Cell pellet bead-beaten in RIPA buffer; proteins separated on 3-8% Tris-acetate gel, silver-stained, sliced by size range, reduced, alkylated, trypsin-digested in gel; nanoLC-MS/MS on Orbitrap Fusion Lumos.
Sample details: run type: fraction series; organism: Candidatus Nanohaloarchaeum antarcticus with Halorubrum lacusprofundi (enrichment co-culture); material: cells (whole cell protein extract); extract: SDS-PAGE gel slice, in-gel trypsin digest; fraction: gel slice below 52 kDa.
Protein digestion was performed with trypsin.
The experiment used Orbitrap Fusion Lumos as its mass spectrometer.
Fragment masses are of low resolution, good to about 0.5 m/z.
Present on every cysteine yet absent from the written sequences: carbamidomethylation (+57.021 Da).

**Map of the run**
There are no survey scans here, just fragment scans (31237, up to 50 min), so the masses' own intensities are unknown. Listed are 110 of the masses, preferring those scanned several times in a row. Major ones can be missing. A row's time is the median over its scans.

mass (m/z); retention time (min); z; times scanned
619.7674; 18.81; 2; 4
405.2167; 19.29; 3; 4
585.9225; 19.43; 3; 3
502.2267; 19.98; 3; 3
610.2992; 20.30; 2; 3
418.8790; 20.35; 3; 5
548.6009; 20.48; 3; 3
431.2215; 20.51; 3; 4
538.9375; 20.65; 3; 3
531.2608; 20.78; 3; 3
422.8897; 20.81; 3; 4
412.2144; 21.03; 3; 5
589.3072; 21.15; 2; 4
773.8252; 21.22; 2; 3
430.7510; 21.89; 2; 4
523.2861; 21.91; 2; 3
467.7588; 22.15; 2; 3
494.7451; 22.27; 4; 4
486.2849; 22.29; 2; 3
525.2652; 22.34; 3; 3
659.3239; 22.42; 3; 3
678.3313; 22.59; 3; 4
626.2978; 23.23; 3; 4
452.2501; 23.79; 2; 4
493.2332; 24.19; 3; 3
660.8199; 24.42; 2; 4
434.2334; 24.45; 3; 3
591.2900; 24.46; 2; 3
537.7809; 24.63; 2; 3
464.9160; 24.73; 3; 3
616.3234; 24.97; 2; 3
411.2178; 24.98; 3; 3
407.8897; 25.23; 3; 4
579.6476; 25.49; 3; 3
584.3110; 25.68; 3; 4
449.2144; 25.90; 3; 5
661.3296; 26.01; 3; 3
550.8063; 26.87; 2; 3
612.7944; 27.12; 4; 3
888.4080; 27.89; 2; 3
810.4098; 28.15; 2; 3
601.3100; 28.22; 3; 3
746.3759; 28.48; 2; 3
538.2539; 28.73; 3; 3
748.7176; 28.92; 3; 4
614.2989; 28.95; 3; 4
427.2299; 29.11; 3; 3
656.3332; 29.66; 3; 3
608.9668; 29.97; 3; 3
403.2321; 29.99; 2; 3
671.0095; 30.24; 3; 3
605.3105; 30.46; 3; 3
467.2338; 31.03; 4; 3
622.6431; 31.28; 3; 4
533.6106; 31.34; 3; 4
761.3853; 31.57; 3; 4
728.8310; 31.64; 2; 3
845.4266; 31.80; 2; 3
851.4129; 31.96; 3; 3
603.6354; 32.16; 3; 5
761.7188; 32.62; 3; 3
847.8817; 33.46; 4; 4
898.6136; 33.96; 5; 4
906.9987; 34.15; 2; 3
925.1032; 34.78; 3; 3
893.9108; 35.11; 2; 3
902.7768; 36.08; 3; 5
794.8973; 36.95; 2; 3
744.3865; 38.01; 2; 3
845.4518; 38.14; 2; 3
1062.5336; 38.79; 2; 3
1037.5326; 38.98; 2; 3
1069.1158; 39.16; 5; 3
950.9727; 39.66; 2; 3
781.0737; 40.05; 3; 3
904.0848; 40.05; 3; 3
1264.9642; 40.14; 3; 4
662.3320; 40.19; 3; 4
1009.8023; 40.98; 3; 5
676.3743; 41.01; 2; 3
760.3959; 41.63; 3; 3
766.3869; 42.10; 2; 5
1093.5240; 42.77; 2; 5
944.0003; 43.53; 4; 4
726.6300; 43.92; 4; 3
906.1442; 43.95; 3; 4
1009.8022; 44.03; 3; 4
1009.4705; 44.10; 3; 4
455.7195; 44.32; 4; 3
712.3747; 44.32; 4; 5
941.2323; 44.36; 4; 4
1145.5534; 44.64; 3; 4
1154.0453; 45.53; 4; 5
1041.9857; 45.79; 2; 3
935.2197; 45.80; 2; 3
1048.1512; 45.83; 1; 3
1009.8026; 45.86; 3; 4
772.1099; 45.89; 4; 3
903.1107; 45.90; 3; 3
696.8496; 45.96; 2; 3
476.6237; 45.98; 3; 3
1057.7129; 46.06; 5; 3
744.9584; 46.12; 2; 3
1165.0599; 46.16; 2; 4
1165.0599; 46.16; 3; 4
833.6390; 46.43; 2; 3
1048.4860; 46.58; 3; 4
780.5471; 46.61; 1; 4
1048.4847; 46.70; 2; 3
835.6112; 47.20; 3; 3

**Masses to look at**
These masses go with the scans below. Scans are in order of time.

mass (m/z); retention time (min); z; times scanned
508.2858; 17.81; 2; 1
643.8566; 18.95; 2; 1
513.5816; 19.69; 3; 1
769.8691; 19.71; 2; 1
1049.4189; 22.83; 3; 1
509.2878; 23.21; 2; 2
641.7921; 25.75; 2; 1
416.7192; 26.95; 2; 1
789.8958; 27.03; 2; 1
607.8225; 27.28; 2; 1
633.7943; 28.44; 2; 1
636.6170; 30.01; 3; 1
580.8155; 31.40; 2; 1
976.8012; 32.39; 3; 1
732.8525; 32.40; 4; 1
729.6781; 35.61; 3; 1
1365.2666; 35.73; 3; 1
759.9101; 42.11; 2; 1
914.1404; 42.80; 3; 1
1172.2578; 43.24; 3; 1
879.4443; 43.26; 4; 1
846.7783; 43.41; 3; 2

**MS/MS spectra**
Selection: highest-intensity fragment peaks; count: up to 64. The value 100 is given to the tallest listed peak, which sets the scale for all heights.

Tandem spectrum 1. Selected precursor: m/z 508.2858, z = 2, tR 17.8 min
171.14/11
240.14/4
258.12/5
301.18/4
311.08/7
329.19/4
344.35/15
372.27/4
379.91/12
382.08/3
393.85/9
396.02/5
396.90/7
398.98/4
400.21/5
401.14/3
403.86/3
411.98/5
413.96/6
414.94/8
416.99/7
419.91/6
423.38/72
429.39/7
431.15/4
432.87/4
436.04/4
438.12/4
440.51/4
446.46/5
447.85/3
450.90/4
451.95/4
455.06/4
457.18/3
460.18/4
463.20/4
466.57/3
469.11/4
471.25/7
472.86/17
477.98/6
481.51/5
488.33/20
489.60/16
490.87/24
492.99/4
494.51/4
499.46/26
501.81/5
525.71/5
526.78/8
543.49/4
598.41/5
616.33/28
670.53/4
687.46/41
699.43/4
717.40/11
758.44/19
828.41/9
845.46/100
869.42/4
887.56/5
Ranking:
#1 AVSAAQANRK, almost certain, 99%
Labelled peaks: b2 (171.14) | b3-H2O (240.14) | b3 (258.12) | a4 (301.18) | b4 (329.19) | y6++ (344.35) | a5 (372.27) | y7++ (379.91) | y8++ (423.38) | y4-NH3 (471.25) | y9++ (472.86) | y4 (488.33) | parent-H2O++ (499.46) | y5-H2O (598.41) | y5 (616.33) | y6 (687.46) | y7 (758.44) | y8-NH3 (828.41) | y8 (845.46) | b9 (869.42)

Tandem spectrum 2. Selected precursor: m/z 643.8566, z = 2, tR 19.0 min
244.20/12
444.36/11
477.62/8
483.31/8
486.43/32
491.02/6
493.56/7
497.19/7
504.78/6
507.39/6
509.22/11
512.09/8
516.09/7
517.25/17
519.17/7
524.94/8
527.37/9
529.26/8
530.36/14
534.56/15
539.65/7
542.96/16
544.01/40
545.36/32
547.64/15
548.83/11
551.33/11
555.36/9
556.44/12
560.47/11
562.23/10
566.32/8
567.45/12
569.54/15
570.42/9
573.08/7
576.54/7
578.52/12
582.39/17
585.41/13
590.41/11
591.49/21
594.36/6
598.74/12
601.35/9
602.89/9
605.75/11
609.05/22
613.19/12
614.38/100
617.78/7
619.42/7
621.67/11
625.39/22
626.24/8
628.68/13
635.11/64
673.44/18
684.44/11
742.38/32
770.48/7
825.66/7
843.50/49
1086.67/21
Ranking:
#1 SIDKTKPTSPGR, almost certain, 99%
Labelled peaks: b4 (444.36) | y9++ (486.43) | y5 (517.25) | b5-H2O (527.37) | y10++ (544.01) | b5 (545.36) | y6 (614.38) | parent-H2O++ (635.11) | b6 (673.44) | y7 (742.38) | b7 (770.48) | y8 (843.50) | y10 (1086.67)

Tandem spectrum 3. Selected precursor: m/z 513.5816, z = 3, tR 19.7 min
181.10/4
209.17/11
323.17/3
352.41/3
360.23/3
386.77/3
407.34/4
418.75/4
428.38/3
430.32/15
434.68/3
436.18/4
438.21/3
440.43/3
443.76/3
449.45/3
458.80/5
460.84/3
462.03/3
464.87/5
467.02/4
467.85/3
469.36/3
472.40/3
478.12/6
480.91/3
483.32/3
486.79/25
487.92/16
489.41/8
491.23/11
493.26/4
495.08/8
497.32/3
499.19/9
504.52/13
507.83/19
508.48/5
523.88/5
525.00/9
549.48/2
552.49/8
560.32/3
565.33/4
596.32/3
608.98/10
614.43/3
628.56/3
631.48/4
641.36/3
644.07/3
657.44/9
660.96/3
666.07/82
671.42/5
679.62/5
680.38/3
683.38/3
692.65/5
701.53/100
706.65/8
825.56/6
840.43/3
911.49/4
Ranking:
#1 HANIEDRPDNTTR, almost certain, 99%
Labelled peaks: a2 (181.10) | b2 (209.17) | b3 (323.17) | b7++ (418.75) | y7++ (430.32) | b4 (436.18) | y4 (491.23) | parent-H2O+++ (507.83) | b9++ (525.00) | y9++ (552.49) | b5 (565.33) | y10++ (608.98) | y11++ (666.07) | y12++ (701.53)

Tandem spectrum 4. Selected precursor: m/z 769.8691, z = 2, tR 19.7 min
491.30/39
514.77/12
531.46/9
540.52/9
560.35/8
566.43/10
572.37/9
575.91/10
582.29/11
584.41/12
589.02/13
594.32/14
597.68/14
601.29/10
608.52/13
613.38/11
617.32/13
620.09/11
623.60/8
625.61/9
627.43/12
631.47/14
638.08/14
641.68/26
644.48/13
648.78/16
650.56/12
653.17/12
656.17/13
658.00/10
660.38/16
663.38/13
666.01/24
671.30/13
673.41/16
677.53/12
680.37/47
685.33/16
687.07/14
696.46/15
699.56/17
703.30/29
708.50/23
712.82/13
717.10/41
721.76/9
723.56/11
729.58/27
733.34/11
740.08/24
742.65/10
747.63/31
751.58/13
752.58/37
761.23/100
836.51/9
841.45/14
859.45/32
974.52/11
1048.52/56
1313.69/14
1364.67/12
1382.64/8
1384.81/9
Ranking:
#1 HANIEDRPDNTTR, almost certain, 99%
Labelled peaks: y4 (491.30) | y11++ (666.01) | b6 (680.37) | y6-H2O (685.33) | y6 (703.30) | parent-H2O++ (761.23) | b7 (836.51) | y7-H2O (841.45) | y7 (859.45) | y8 (974.52) | b9 (1048.52) | y11-NH3 (1313.69) | b12 (1364.67)

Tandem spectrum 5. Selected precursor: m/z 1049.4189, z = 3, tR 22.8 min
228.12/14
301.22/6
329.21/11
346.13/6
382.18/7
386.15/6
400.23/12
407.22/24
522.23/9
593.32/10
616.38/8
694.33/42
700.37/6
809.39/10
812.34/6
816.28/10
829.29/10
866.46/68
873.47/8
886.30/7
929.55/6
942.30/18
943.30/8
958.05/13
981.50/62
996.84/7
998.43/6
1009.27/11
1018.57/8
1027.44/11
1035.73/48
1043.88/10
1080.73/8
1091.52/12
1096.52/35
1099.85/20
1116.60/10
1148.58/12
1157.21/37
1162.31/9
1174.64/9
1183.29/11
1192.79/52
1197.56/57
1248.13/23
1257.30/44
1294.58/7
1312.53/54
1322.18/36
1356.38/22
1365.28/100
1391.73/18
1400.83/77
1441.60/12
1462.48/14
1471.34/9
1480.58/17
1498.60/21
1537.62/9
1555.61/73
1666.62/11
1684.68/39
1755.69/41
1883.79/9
Ranking:
#1 TSGTASEEANEGEKAEGGEDTDDGDTADTMR, almost certain, 99%
Labelled peaks: b3-H2O (228.12) | b4-H2O (329.21) | b8++ (382.18) | b5-H2O (400.23) | y3 (407.22) | y4 (522.23) | y5 (593.32) | b7-H2O (616.38) | y6 (694.33) | y7 (809.39) | y8 (866.46) | y18++ (942.30) | y9 (981.50) | y20++ (1035.73) | y10 (1096.52) | y21++ (1099.85) | y22++ (1157.21) | y23++ (1192.79) | y11 (1197.56) | y24-H2O++ (1248.13) | y24++ (1257.30) | y12-H2O (1294.58) | y12 (1312.53) | y26++ (1365.28) | b14 or y27-H2O++ (1391.73) | y27++ (1400.83) | y13 (1441.60) | y14-H2O (1480.58) | y14 (1498.60) | y15-H2O (1537.62) | y15 (1555.61) | y16-H2O (1666.62) | y16 (1684.68) | y17 (1755.69) | y18 (1883.79)

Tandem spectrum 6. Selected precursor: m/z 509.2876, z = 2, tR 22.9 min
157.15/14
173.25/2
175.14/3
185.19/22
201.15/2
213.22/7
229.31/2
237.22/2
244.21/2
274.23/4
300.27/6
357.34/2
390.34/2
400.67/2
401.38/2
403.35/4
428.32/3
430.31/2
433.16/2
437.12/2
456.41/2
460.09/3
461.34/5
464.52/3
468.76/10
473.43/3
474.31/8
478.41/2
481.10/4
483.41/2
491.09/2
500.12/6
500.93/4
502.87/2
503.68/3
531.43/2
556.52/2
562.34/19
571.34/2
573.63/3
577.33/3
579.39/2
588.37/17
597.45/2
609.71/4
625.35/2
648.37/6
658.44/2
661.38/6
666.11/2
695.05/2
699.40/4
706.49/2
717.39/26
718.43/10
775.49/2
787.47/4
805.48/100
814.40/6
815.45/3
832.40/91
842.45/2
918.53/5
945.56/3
Ranking:
#1 VISGVTASQR, almost certain, 99%
Labelled peaks: y1-H2O (157.15) | y1 (175.14) | a2 (185.19) | b2 (213.22) | b3 (300.27) | y3 (390.34) | y8++ (403.35) | a5 (428.32) | b5 (456.41) | y4 (461.34) | y5 (562.34) | y6 (661.38) | y7 (718.43) | y8-H2O (787.47) | y8 (805.48) | y9 (918.53)

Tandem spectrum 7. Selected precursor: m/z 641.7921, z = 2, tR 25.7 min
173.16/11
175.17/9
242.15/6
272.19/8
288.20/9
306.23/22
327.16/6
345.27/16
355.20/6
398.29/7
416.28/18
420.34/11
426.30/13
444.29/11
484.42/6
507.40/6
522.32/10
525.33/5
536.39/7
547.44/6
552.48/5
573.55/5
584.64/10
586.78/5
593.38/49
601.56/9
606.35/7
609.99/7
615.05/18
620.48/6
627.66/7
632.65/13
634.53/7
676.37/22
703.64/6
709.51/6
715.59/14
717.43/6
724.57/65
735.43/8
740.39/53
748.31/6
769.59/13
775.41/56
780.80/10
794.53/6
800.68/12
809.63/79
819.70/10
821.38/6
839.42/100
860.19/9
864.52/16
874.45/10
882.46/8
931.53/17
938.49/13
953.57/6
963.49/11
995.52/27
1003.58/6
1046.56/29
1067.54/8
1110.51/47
Ranking:
#1 TADGVVM[Oxidation]ATDMR, almost certain, 99%
Labelled peaks: b2 (173.16) | y1 (175.17) | b3 (288.20) | y2 (306.23) | b4-H2O (327.16) | b4 (345.27) | a5 (416.28) | y7++ (420.34) | b5-H2O (426.30) | b5 (444.29) | y4 (522.32) | b6-H2O (525.33) | y5 (593.38) | y6 (740.39) | y7-H2O (821.38) | y7 (839.42) | y8 (938.49) | y9 (995.52) | y10 (1110.51)

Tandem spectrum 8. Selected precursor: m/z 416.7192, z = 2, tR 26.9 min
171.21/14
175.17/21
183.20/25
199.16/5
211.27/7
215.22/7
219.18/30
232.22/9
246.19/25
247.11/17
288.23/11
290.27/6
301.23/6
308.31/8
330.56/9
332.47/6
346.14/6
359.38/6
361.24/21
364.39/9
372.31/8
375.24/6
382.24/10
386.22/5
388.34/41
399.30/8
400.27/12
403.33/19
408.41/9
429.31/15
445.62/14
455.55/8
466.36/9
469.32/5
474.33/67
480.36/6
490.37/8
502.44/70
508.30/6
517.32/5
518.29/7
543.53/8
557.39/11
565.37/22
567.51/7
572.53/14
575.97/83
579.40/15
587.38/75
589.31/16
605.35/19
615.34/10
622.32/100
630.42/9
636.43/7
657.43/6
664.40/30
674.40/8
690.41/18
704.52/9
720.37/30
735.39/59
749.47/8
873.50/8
Ranking: no confident match

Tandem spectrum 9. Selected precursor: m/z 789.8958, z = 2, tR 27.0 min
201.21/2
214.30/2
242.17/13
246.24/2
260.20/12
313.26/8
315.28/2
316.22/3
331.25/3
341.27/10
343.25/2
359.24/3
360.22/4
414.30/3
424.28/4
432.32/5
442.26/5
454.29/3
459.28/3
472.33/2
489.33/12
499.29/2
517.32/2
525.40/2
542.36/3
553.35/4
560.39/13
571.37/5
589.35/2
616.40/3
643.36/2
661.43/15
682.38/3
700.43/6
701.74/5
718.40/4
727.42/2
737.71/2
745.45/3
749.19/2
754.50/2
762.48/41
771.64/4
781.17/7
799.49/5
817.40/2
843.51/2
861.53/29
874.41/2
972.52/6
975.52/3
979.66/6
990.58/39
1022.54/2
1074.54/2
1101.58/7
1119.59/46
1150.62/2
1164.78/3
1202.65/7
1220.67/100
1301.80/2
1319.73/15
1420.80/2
Ranking:
#1 TGTVTEEVTTAGGEVK, almost certain, 99%
Labelled peaks: b3-H2O (242.17) | y2 (246.24) | b3 (260.20) | a4 (331.25) | b4-H2O (341.27) | b4 (359.24) | y4-H2O (414.30) | b5-H2O (442.26) | y5-NH3 (472.33) | y5 (489.33) | y6-H2O (542.36) | y6 (560.39) | b6-H2O (571.37) | b6 (589.35) | y7-H2O (643.36) | y7 (661.43) | b7-H2O (700.43) | b7 (718.40) | y8-NH3 (745.45) | y8 (762.48) | b8-H2O (799.49) | b8 (817.40) | y9-H2O (843.51) | y9 (861.53) | y10-H2O (972.52) | y10 (990.58) | y11-H2O (1101.58) | y11 (1119.59) | y12-H2O (1202.65) | y12 (1220.67) | y13-H2O (1301.80) | y13 (1319.73) | y14 (1420.80)

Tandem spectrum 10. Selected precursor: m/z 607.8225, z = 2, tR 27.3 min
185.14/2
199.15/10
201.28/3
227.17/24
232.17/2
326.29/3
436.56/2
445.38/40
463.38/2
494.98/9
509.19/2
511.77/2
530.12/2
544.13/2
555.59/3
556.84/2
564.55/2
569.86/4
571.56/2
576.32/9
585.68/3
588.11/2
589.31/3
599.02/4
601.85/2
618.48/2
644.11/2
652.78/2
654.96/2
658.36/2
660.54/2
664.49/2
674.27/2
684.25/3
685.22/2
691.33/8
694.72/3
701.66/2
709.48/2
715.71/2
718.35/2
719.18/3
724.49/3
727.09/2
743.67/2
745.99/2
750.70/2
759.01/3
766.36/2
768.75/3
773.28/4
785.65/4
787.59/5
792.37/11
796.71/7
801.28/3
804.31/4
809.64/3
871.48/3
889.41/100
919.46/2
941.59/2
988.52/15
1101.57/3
Ranking:
#1 ILVPTDGSAEGR, almost certain, 99%
Labelled peaks: a2 (199.15) | b2 (227.17) | y2 (232.17) | b3 (326.29) | y9++ (445.38) | y10++ (494.98) | y6 (576.32) | parent-H2O++ (599.02) | y7-NH3 (674.27) | y7 (691.33) | y8 (792.37) | y9-H2O (871.48) | y9 (889.41) | y10 (988.52) | y11 (1101.57)

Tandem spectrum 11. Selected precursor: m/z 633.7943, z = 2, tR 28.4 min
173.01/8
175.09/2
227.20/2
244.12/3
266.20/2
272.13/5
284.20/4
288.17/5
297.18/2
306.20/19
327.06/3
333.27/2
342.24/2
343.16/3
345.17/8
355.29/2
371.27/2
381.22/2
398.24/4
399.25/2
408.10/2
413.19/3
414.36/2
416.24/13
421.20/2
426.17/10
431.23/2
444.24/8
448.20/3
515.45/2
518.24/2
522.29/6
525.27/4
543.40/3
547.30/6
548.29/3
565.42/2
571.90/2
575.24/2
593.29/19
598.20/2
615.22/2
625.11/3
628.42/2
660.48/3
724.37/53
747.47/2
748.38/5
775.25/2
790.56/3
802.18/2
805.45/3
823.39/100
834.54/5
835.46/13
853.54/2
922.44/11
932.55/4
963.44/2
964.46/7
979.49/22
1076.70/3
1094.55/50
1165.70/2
Relative to scan 7, this peptide measures about 16.00 Da lighter. The peaks in common include scan 7's b2, b4, b5, y1, y2, y4 and y5. Moved by the same mass: scan 7's y6 to 724.37, y7 to 823.39, y8 to 922.44, y9 to 979.49, y10 to 1094.55.
Ranking:
#1 TADGVVMATDMR, almost certain, 99%
Labelled peaks: b2 (173.01) | y1 (175.09) | y2 (306.20) | b4 (345.17) | a5 (416.24) | y3 (421.20) | b5-H2O (426.17) | b5 (444.24) | y4 (522.29) | b6-H2O (525.27) | b6 (543.40) | y5-H2O (575.24) | y5 (593.29) | y6 (724.37) | y7-H2O (805.45) | y7 (823.39) | y8 (922.44) | y9 (979.49) | y10 (1094.55) | y11 (1165.70)

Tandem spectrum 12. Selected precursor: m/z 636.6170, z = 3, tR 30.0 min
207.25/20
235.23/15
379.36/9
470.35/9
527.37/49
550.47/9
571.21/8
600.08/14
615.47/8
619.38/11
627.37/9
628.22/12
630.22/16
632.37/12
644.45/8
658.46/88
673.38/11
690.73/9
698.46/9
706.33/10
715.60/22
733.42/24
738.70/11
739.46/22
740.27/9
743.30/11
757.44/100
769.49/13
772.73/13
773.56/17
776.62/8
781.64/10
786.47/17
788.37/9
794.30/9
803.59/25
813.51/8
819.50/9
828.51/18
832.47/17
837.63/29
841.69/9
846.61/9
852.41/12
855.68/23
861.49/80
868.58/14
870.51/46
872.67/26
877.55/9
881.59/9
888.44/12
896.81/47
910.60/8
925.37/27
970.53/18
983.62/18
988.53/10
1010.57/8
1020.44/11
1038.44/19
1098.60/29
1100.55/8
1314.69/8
Ranking:
#1 YAEDNGCDLIVMGTHGR, almost certain, 99%
Labelled peaks: a2 (207.25) | b2 (235.23) | y7++ (379.36) | y4 (470.35) | y5 (527.37) | b6-H2O (632.37) | y6 or y12++ (658.46) | y13++ (715.60) | y7-H2O (739.46) | y7-H2O isotope (740.27) | y7 (757.44) | y15++ (837.63) | y8 (870.51) | b8 (925.37) | y9 (983.62) | b9-H2O (1020.44) | b9 (1038.44) | y10 (1098.60)

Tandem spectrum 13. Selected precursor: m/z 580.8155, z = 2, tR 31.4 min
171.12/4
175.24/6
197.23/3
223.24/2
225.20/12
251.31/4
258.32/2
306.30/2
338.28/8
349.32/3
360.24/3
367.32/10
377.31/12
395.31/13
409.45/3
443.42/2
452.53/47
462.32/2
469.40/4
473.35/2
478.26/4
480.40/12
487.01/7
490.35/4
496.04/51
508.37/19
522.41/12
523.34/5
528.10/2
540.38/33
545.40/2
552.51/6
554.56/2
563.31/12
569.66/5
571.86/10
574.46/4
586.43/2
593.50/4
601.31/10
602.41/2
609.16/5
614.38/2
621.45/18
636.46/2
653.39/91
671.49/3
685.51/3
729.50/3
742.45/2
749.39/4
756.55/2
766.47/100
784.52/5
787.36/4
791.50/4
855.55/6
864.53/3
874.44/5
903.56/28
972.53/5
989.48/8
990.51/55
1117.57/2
Ranking:
#1 GISHLLYAMR, almost certain, 99%
Labelled peaks: b2 (171.12) | y1 (175.24) | b3 (258.32) | y2 (306.30) | y3-NH3 (360.24) | a4 (367.32) | y3 or b4-H2O (377.31) | b4 (395.31) | y7++ (452.53) | a5 (480.40) | b5-H2O (490.35) | y8++ (496.04) | b5 (508.37) | y4-H2O (522.41) | y4 (540.38) | y9++ (552.51) | parent-H2O++ (571.86) | a6 (593.50) | b6 (621.45) | y5-NH3 (636.46) | y5 (653.39) | y6-NH3 (749.39) | a7 (756.55) | y6 (766.47) | b7 (784.52) | b8 (855.55) | y7 (903.56) | y8-H2O (972.53) | y8 (990.51)

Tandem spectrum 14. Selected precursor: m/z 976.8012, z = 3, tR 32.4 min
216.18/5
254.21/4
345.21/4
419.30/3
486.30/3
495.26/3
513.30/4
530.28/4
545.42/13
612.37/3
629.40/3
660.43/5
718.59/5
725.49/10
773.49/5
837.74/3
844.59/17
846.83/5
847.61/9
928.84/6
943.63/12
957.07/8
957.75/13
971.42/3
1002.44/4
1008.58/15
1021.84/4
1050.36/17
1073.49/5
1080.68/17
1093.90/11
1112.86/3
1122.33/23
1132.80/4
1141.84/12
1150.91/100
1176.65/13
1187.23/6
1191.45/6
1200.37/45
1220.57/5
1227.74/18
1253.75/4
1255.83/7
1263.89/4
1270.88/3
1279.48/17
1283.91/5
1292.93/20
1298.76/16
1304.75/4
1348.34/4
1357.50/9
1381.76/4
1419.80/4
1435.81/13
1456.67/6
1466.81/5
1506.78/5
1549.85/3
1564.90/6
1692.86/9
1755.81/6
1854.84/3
Ranking:
#1 TNEGQVGGSGEGYGAEHAFHVALDKLER, almost certain, 99%
Labelled peaks: b2 (216.18) | b3 (345.21) | b5-NH3 (513.30) | b5 (530.28) | y4 (545.42) | b6-NH3 (612.37) | b6 (629.40) | y5 (660.43) | y12++ (718.59) | b8-H2O (725.49) | y6 (773.49) | y7 (844.59) | y8 (943.63) | y17++ (957.07) | y18++ (1021.84) | y19++ (1050.36) | b12 (1073.49) | y9 (1080.68) | y20++ (1093.90) | y21++ (1122.33) | y22-H2O++ (1141.84) | y22++ (1150.91) | y23++ (1200.37) | y10 (1227.74) | y25++ (1292.93) | y11 (1298.76) | y26-H2O++ (1348.34) | y26++ (1357.50) | y12 (1435.81) | y13 (1564.90) | y15 (1692.86)

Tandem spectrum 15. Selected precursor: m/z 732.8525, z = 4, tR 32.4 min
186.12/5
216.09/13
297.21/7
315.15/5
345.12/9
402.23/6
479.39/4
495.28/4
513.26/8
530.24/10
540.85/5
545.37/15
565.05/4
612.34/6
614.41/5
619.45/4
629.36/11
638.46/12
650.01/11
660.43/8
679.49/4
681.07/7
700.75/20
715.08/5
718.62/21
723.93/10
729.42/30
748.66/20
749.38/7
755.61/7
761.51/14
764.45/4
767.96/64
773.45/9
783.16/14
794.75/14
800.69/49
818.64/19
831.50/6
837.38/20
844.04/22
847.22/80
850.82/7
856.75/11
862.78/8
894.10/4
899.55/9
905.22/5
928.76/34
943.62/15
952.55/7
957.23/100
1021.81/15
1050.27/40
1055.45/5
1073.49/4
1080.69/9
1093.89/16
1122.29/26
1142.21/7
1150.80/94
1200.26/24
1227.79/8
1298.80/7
Same neutral mass as scan 14, in a different charge state and at about the same time. Shared peaks include that scan's y12++, y17++, y18++, y19++, y20++, y21++, y22++ and y23++.
Ranking:
#1 TNEGQVGGSGEGYGAEHAFHVALDKLER, almost certain, 99%
Labelled peaks: b2 (216.09) | b3 (345.12) | b4 (402.23) | b5-NH3 (513.26) | b5 (530.24) | y9++ (540.85) | y4 (545.37) | y15+++ (565.05) | b6-NH3 (612.34) | y10++ (614.41) | b6 (629.36) | b14-H2O++ or y17+++ (638.46) | y11++ (650.01) | y5 (660.43) | y19+++ (700.75) | y12++ (718.62) | y20+++ (729.42) | y21+++ (748.66) | y6 (773.45) | y13++ (783.16) | y23+++ (800.69) | y14++ (818.64) | y15++ (847.22) | y26+++ (905.22) | y16++ (928.76) | y8 (943.62) | y17++ (957.23) | y18++ (1021.81) | y19++ (1050.27) | b12-H2O (1055.45) | b12 (1073.49) | y9 (1080.69) | y20++ (1093.89) | y21++ (1122.29) | y22++ (1150.80) | y23++ (1200.26) | y10 (1227.79) | y11 (1298.80)

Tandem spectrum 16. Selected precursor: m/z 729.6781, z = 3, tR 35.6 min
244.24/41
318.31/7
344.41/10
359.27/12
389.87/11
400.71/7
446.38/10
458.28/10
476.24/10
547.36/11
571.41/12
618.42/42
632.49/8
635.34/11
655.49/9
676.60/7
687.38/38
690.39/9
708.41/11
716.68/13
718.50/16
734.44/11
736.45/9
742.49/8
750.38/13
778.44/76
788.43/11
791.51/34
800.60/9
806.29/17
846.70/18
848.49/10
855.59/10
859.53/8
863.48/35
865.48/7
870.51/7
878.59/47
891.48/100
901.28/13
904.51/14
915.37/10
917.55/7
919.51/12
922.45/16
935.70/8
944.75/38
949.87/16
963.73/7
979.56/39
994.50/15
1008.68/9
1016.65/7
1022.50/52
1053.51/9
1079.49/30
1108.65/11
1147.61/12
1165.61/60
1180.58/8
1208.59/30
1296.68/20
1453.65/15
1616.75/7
Ranking:
#1 RGFDAACLMGETSGYLVDPK, almost certain, 99%
Labelled peaks: y2 (244.24) | y3 (359.27) | b7++ (389.87) | b8++ (446.38) | y4 (458.28) | b4 (476.24) | b5 (547.36) | y5 (571.41) | b6 (618.42) | b12++ (655.49) | b14-H2O++ (718.50) | y6 (734.44) | a7 (750.38) | b7 (778.44) | y7 (791.51) | a8 (863.48) | b16++ (865.48) | y8 (878.59) | b8 (891.48) | b17++ (915.37) | b18-H2O++ (963.73) | y9 (979.56) | a9 (994.50) | b9 (1022.50) | b10 (1079.49) | y10 (1108.65) | y11-H2O (1147.61) | y11 (1165.61) | a11 (1180.58) | b11 (1208.59) | y12 (1296.68) | b14 (1453.65) | b15 (1616.75)

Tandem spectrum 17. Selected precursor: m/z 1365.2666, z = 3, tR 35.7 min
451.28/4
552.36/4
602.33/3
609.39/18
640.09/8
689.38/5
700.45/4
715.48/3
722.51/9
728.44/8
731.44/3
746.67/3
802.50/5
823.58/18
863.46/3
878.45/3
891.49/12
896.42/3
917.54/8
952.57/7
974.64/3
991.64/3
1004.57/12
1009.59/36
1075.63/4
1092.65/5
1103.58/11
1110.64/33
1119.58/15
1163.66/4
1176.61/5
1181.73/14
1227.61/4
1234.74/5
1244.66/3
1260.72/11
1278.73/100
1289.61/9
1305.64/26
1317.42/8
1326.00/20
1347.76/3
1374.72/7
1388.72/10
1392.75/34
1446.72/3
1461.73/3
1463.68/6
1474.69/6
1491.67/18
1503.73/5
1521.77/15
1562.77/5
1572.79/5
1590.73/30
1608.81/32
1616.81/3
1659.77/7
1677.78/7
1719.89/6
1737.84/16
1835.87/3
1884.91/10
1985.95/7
Ranking:
#1 SDPYQHYIDGEWVSGTGSETFESENPATGETLGTFER, almost certain, 99%
Labelled peaks: y3 (451.28) | y4 (552.36) | y5 (609.39) | y12++ (640.09) | a6 (700.45) | y6 (722.51) | b6 (728.44) | y7 (823.58) | a7 (863.46) | b7 (891.49) | y8 (952.57) | y9-H2O (991.64) | b8 (1004.57) | y9 (1009.59) | y10 (1110.64) | b9 (1119.58) | y11-H2O (1163.66) | b10 (1176.61) | y11 (1181.73) | b22-H2O++ (1234.74) | y12-H2O (1260.72) | y12 (1278.73) | b11 (1305.64) | y13-H2O (1374.72) | y13 (1392.75) | a12 (1463.68) | b12-NH3 (1474.69) | b12 (1491.67) | y14-H2O (1503.73) | y14 (1521.77) | b13-H2O (1572.79) | b13 (1590.73) | y15 (1608.81) | b14-H2O (1659.77) | b14 (1677.78) | y16-H2O (1719.89) | y16 (1737.84) | b16 (1835.87) | y17 (1884.91) | y18 (1985.95)

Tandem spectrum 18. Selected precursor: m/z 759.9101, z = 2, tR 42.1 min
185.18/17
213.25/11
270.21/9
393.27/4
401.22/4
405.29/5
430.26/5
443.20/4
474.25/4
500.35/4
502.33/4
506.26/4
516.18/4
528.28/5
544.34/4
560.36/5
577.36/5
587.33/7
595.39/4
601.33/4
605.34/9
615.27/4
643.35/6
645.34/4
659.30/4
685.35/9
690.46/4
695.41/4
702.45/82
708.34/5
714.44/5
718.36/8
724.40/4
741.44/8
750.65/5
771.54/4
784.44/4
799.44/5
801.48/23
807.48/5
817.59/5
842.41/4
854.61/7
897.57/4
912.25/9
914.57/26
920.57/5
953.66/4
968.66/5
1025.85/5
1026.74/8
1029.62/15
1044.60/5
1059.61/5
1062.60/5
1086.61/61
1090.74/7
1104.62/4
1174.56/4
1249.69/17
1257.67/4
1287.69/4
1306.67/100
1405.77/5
Ranking:
#1 LVGYGDLVPWMLR, almost certain, 99%
Labelled peaks: a2 (185.18) | b2 (213.25) | b3 (270.21) | a4 (405.29) | a6 (577.36) | y4 or b6 (605.34) | y5-NH3 (685.35) | a7 (690.46) | y5 (702.45) | b7 (718.36) | y6-NH3 (784.44) | b8-H2O (799.44) | y6 (801.48) | b8 (817.59) | y7-NH3 (897.57) | y7 or b9 (914.57) | y8 (1029.62) | y9 (1086.61) | y10 (1249.69) | y11 (1306.67) | y12 (1405.77)

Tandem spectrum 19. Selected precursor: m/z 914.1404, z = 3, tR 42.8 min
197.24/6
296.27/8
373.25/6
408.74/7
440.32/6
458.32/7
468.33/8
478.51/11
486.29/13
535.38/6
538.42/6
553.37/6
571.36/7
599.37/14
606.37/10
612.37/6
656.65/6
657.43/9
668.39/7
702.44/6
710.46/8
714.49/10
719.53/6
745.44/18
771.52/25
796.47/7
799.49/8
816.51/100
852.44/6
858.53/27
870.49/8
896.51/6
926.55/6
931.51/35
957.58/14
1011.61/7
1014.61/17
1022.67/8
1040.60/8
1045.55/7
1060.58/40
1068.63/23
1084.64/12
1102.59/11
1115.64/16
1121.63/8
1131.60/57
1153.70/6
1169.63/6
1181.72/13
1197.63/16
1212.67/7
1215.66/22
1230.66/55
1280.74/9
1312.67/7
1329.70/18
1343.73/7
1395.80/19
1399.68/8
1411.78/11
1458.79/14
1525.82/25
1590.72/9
Ranking:
#1 GLDSLISEETGLPVVVAEDPLTCVAR, almost certain, 99%
Labelled peaks: b4 (373.25) | a5 (458.32) | b5-H2O (468.33) | b5 (486.29) | a6 (571.36) | b6 (599.37) | y5 (606.37) | b7-H2O (668.39) | y6-NH3 (702.44) | y6 (719.53) | b16-H2O++ (796.47) | y7-NH3 (799.49) | y7 (816.51) | b18-H2O++ (896.51) | b9-H2O (926.55) | y8 (931.51) | b20++ (1011.61) | b10 (1045.55) | y9 (1060.58) | b11-H2O (1084.64) | b11 (1102.59) | y10 (1131.60) | b12-H2O (1197.63) | y11-H2O (1212.67) | b12 (1215.66) | y11 (1230.66) | y12 (1329.70) | b14 (1411.78) | y14 (1525.82)

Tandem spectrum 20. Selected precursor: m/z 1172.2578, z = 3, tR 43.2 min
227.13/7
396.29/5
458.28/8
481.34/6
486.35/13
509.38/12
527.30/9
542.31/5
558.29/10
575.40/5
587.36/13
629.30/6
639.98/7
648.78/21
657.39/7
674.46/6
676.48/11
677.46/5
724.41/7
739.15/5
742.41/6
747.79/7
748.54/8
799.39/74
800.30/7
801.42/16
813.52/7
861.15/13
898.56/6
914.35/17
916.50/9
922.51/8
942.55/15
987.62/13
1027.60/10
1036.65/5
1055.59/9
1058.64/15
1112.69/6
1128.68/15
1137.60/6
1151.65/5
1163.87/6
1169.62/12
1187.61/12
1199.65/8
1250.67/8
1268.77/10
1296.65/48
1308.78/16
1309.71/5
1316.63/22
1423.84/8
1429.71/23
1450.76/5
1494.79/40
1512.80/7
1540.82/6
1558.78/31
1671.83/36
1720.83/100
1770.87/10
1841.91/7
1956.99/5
Ranking:
#1 GVVGTIPSVEESIAELGGVPEPTPATLDPDEWPR, highly likely, 90%
Labelled peaks: b5-H2O (396.29) | y3 (458.28) | b6-H2O (509.38) | b6 (527.30) | y4 (587.36) | y11++ (648.78) | y6 (799.39) | y6 isotope (800.30) | y15++ (861.15) | y7 (914.35) | b10-NH3 (922.51) | y8 (1027.60) | y9 (1128.68) | b12-H2O (1137.60) | y10 (1199.65) | b13-H2O (1250.67) | b13 (1268.77) | y11 (1296.65) | b15-H2O (1450.76) | y13 (1494.79) | y15 (1720.83)

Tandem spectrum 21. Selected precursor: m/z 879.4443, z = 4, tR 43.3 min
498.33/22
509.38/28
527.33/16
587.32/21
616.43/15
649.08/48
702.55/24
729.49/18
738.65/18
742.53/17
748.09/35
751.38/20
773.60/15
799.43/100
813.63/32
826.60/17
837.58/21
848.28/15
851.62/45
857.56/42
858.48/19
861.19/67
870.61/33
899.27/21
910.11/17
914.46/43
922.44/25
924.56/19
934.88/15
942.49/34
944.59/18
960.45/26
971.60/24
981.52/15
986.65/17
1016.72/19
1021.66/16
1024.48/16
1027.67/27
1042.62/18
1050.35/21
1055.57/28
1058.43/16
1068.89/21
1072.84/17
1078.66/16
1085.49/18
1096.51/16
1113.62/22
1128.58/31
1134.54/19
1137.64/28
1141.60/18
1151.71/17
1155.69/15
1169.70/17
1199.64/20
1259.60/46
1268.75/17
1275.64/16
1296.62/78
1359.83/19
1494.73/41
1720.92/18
Same neutral mass as scan 20, in a different charge state and at about the same time. The peaks in common include scan 20's y8, y9, y10, y11, y11++, y13, y15 and y15++.
Ranking:
#1 GVVGTIPSVEESIAELGGVPEPTPATLDPDEWPR, highly likely, 90%
Labelled peaks: b6-H2O (509.38) | b6 (527.33) | y4 (587.32) | y11++ (649.08) | y13++ (748.09) | y6 (799.43) | y15++ (861.19) | y7 (914.46) | y19++ (1024.48) | y8 (1027.67) | y9 (1128.58) | b12-H2O (1137.64) | b12 (1155.69) | y10 (1199.64) | b13 (1268.75) | y11 (1296.62) | y13 (1494.73) | y15 (1720.92)

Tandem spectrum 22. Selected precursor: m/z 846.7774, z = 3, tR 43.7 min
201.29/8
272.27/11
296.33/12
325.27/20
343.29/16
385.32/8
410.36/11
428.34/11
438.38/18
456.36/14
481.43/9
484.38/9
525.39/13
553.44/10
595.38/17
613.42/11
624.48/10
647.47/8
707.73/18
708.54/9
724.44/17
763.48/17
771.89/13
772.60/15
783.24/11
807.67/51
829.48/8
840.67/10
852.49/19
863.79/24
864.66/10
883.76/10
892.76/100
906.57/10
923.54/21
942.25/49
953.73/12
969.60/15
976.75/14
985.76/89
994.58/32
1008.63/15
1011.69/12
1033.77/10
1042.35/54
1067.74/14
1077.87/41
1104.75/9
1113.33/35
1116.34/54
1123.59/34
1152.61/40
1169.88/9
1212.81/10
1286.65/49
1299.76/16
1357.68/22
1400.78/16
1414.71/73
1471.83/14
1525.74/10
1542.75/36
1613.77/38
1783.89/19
Ranking:
#1 ISIAALSVGLAQGAYEAAKEYAGER, almost certain, 99%
Labelled peaks: b2 (201.29) | b3-H2O (296.33) | y3-H2O (343.29) | b4 (385.32) | a5 (428.34) | b5-H2O (438.38) | b5 (456.36) | y5 (595.38) | y6 (724.44) | y14++ (771.89) | y15++ (807.67) | y7 (852.49) | y16++ (863.79) | y17++ (892.76) | y8-NH3 (906.57) | y8 (923.54) | y18++ (942.25) | y19-H2O++ (976.75) | y19++ (985.76) | y9 (994.58) | y20++ (1042.35) | y21++ (1077.87) | y22++ (1113.33) | y10 (1123.59) | y23++ (1169.88) | y11 (1286.65) | y12 (1357.68) | y13 (1414.71) | y14-NH3 (1525.74) | y14 (1542.75) | y15 (1613.77) | y17 (1783.89)

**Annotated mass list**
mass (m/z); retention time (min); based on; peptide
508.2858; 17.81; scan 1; AVSAAQANRK
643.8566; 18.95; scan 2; SIDKTKPTSPGR
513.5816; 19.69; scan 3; HANIEDRPDNTTR
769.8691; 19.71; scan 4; HANIEDRPDNTTR
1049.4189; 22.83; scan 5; TSGTASEEANEGEKAEGGEDTDDGDTADTMR
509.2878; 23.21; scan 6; VISGVTASQR
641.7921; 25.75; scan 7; TADGVVM[Oxidation]ATDMR
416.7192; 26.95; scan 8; unlabelled
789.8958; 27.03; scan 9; TGTVTEEVTTAGGEVK
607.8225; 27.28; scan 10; ILVPTDGSAEGR
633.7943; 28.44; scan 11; TADGVVMATDMR
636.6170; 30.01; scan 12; YAEDNGCDLIVMGTHGR
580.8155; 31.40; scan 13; GISHLLYAMR
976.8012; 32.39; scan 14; TNEGQVGGSGEGYGAEHAFHVALDKLER
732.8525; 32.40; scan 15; TNEGQVGGSGEGYGAEHAFHVALDKLER
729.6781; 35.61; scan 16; RGFDAACLMGETSGYLVDPK
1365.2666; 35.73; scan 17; SDPYQHYIDGEWVSGTGSETFESENPATGETLGTFER
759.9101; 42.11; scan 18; LVGYGDLVPWMLR
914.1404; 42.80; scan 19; GLDSLISEETGLPVVVAEDPLTCVAR
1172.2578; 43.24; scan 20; GVVGTIPSVEESIAELGGVPEPTPATLDPDEWPR
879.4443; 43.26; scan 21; GVVGTIPSVEESIAELGGVPEPTPATLDPDEWPR
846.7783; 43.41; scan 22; ISIAALSVGLAQGAYEAAKEYAGER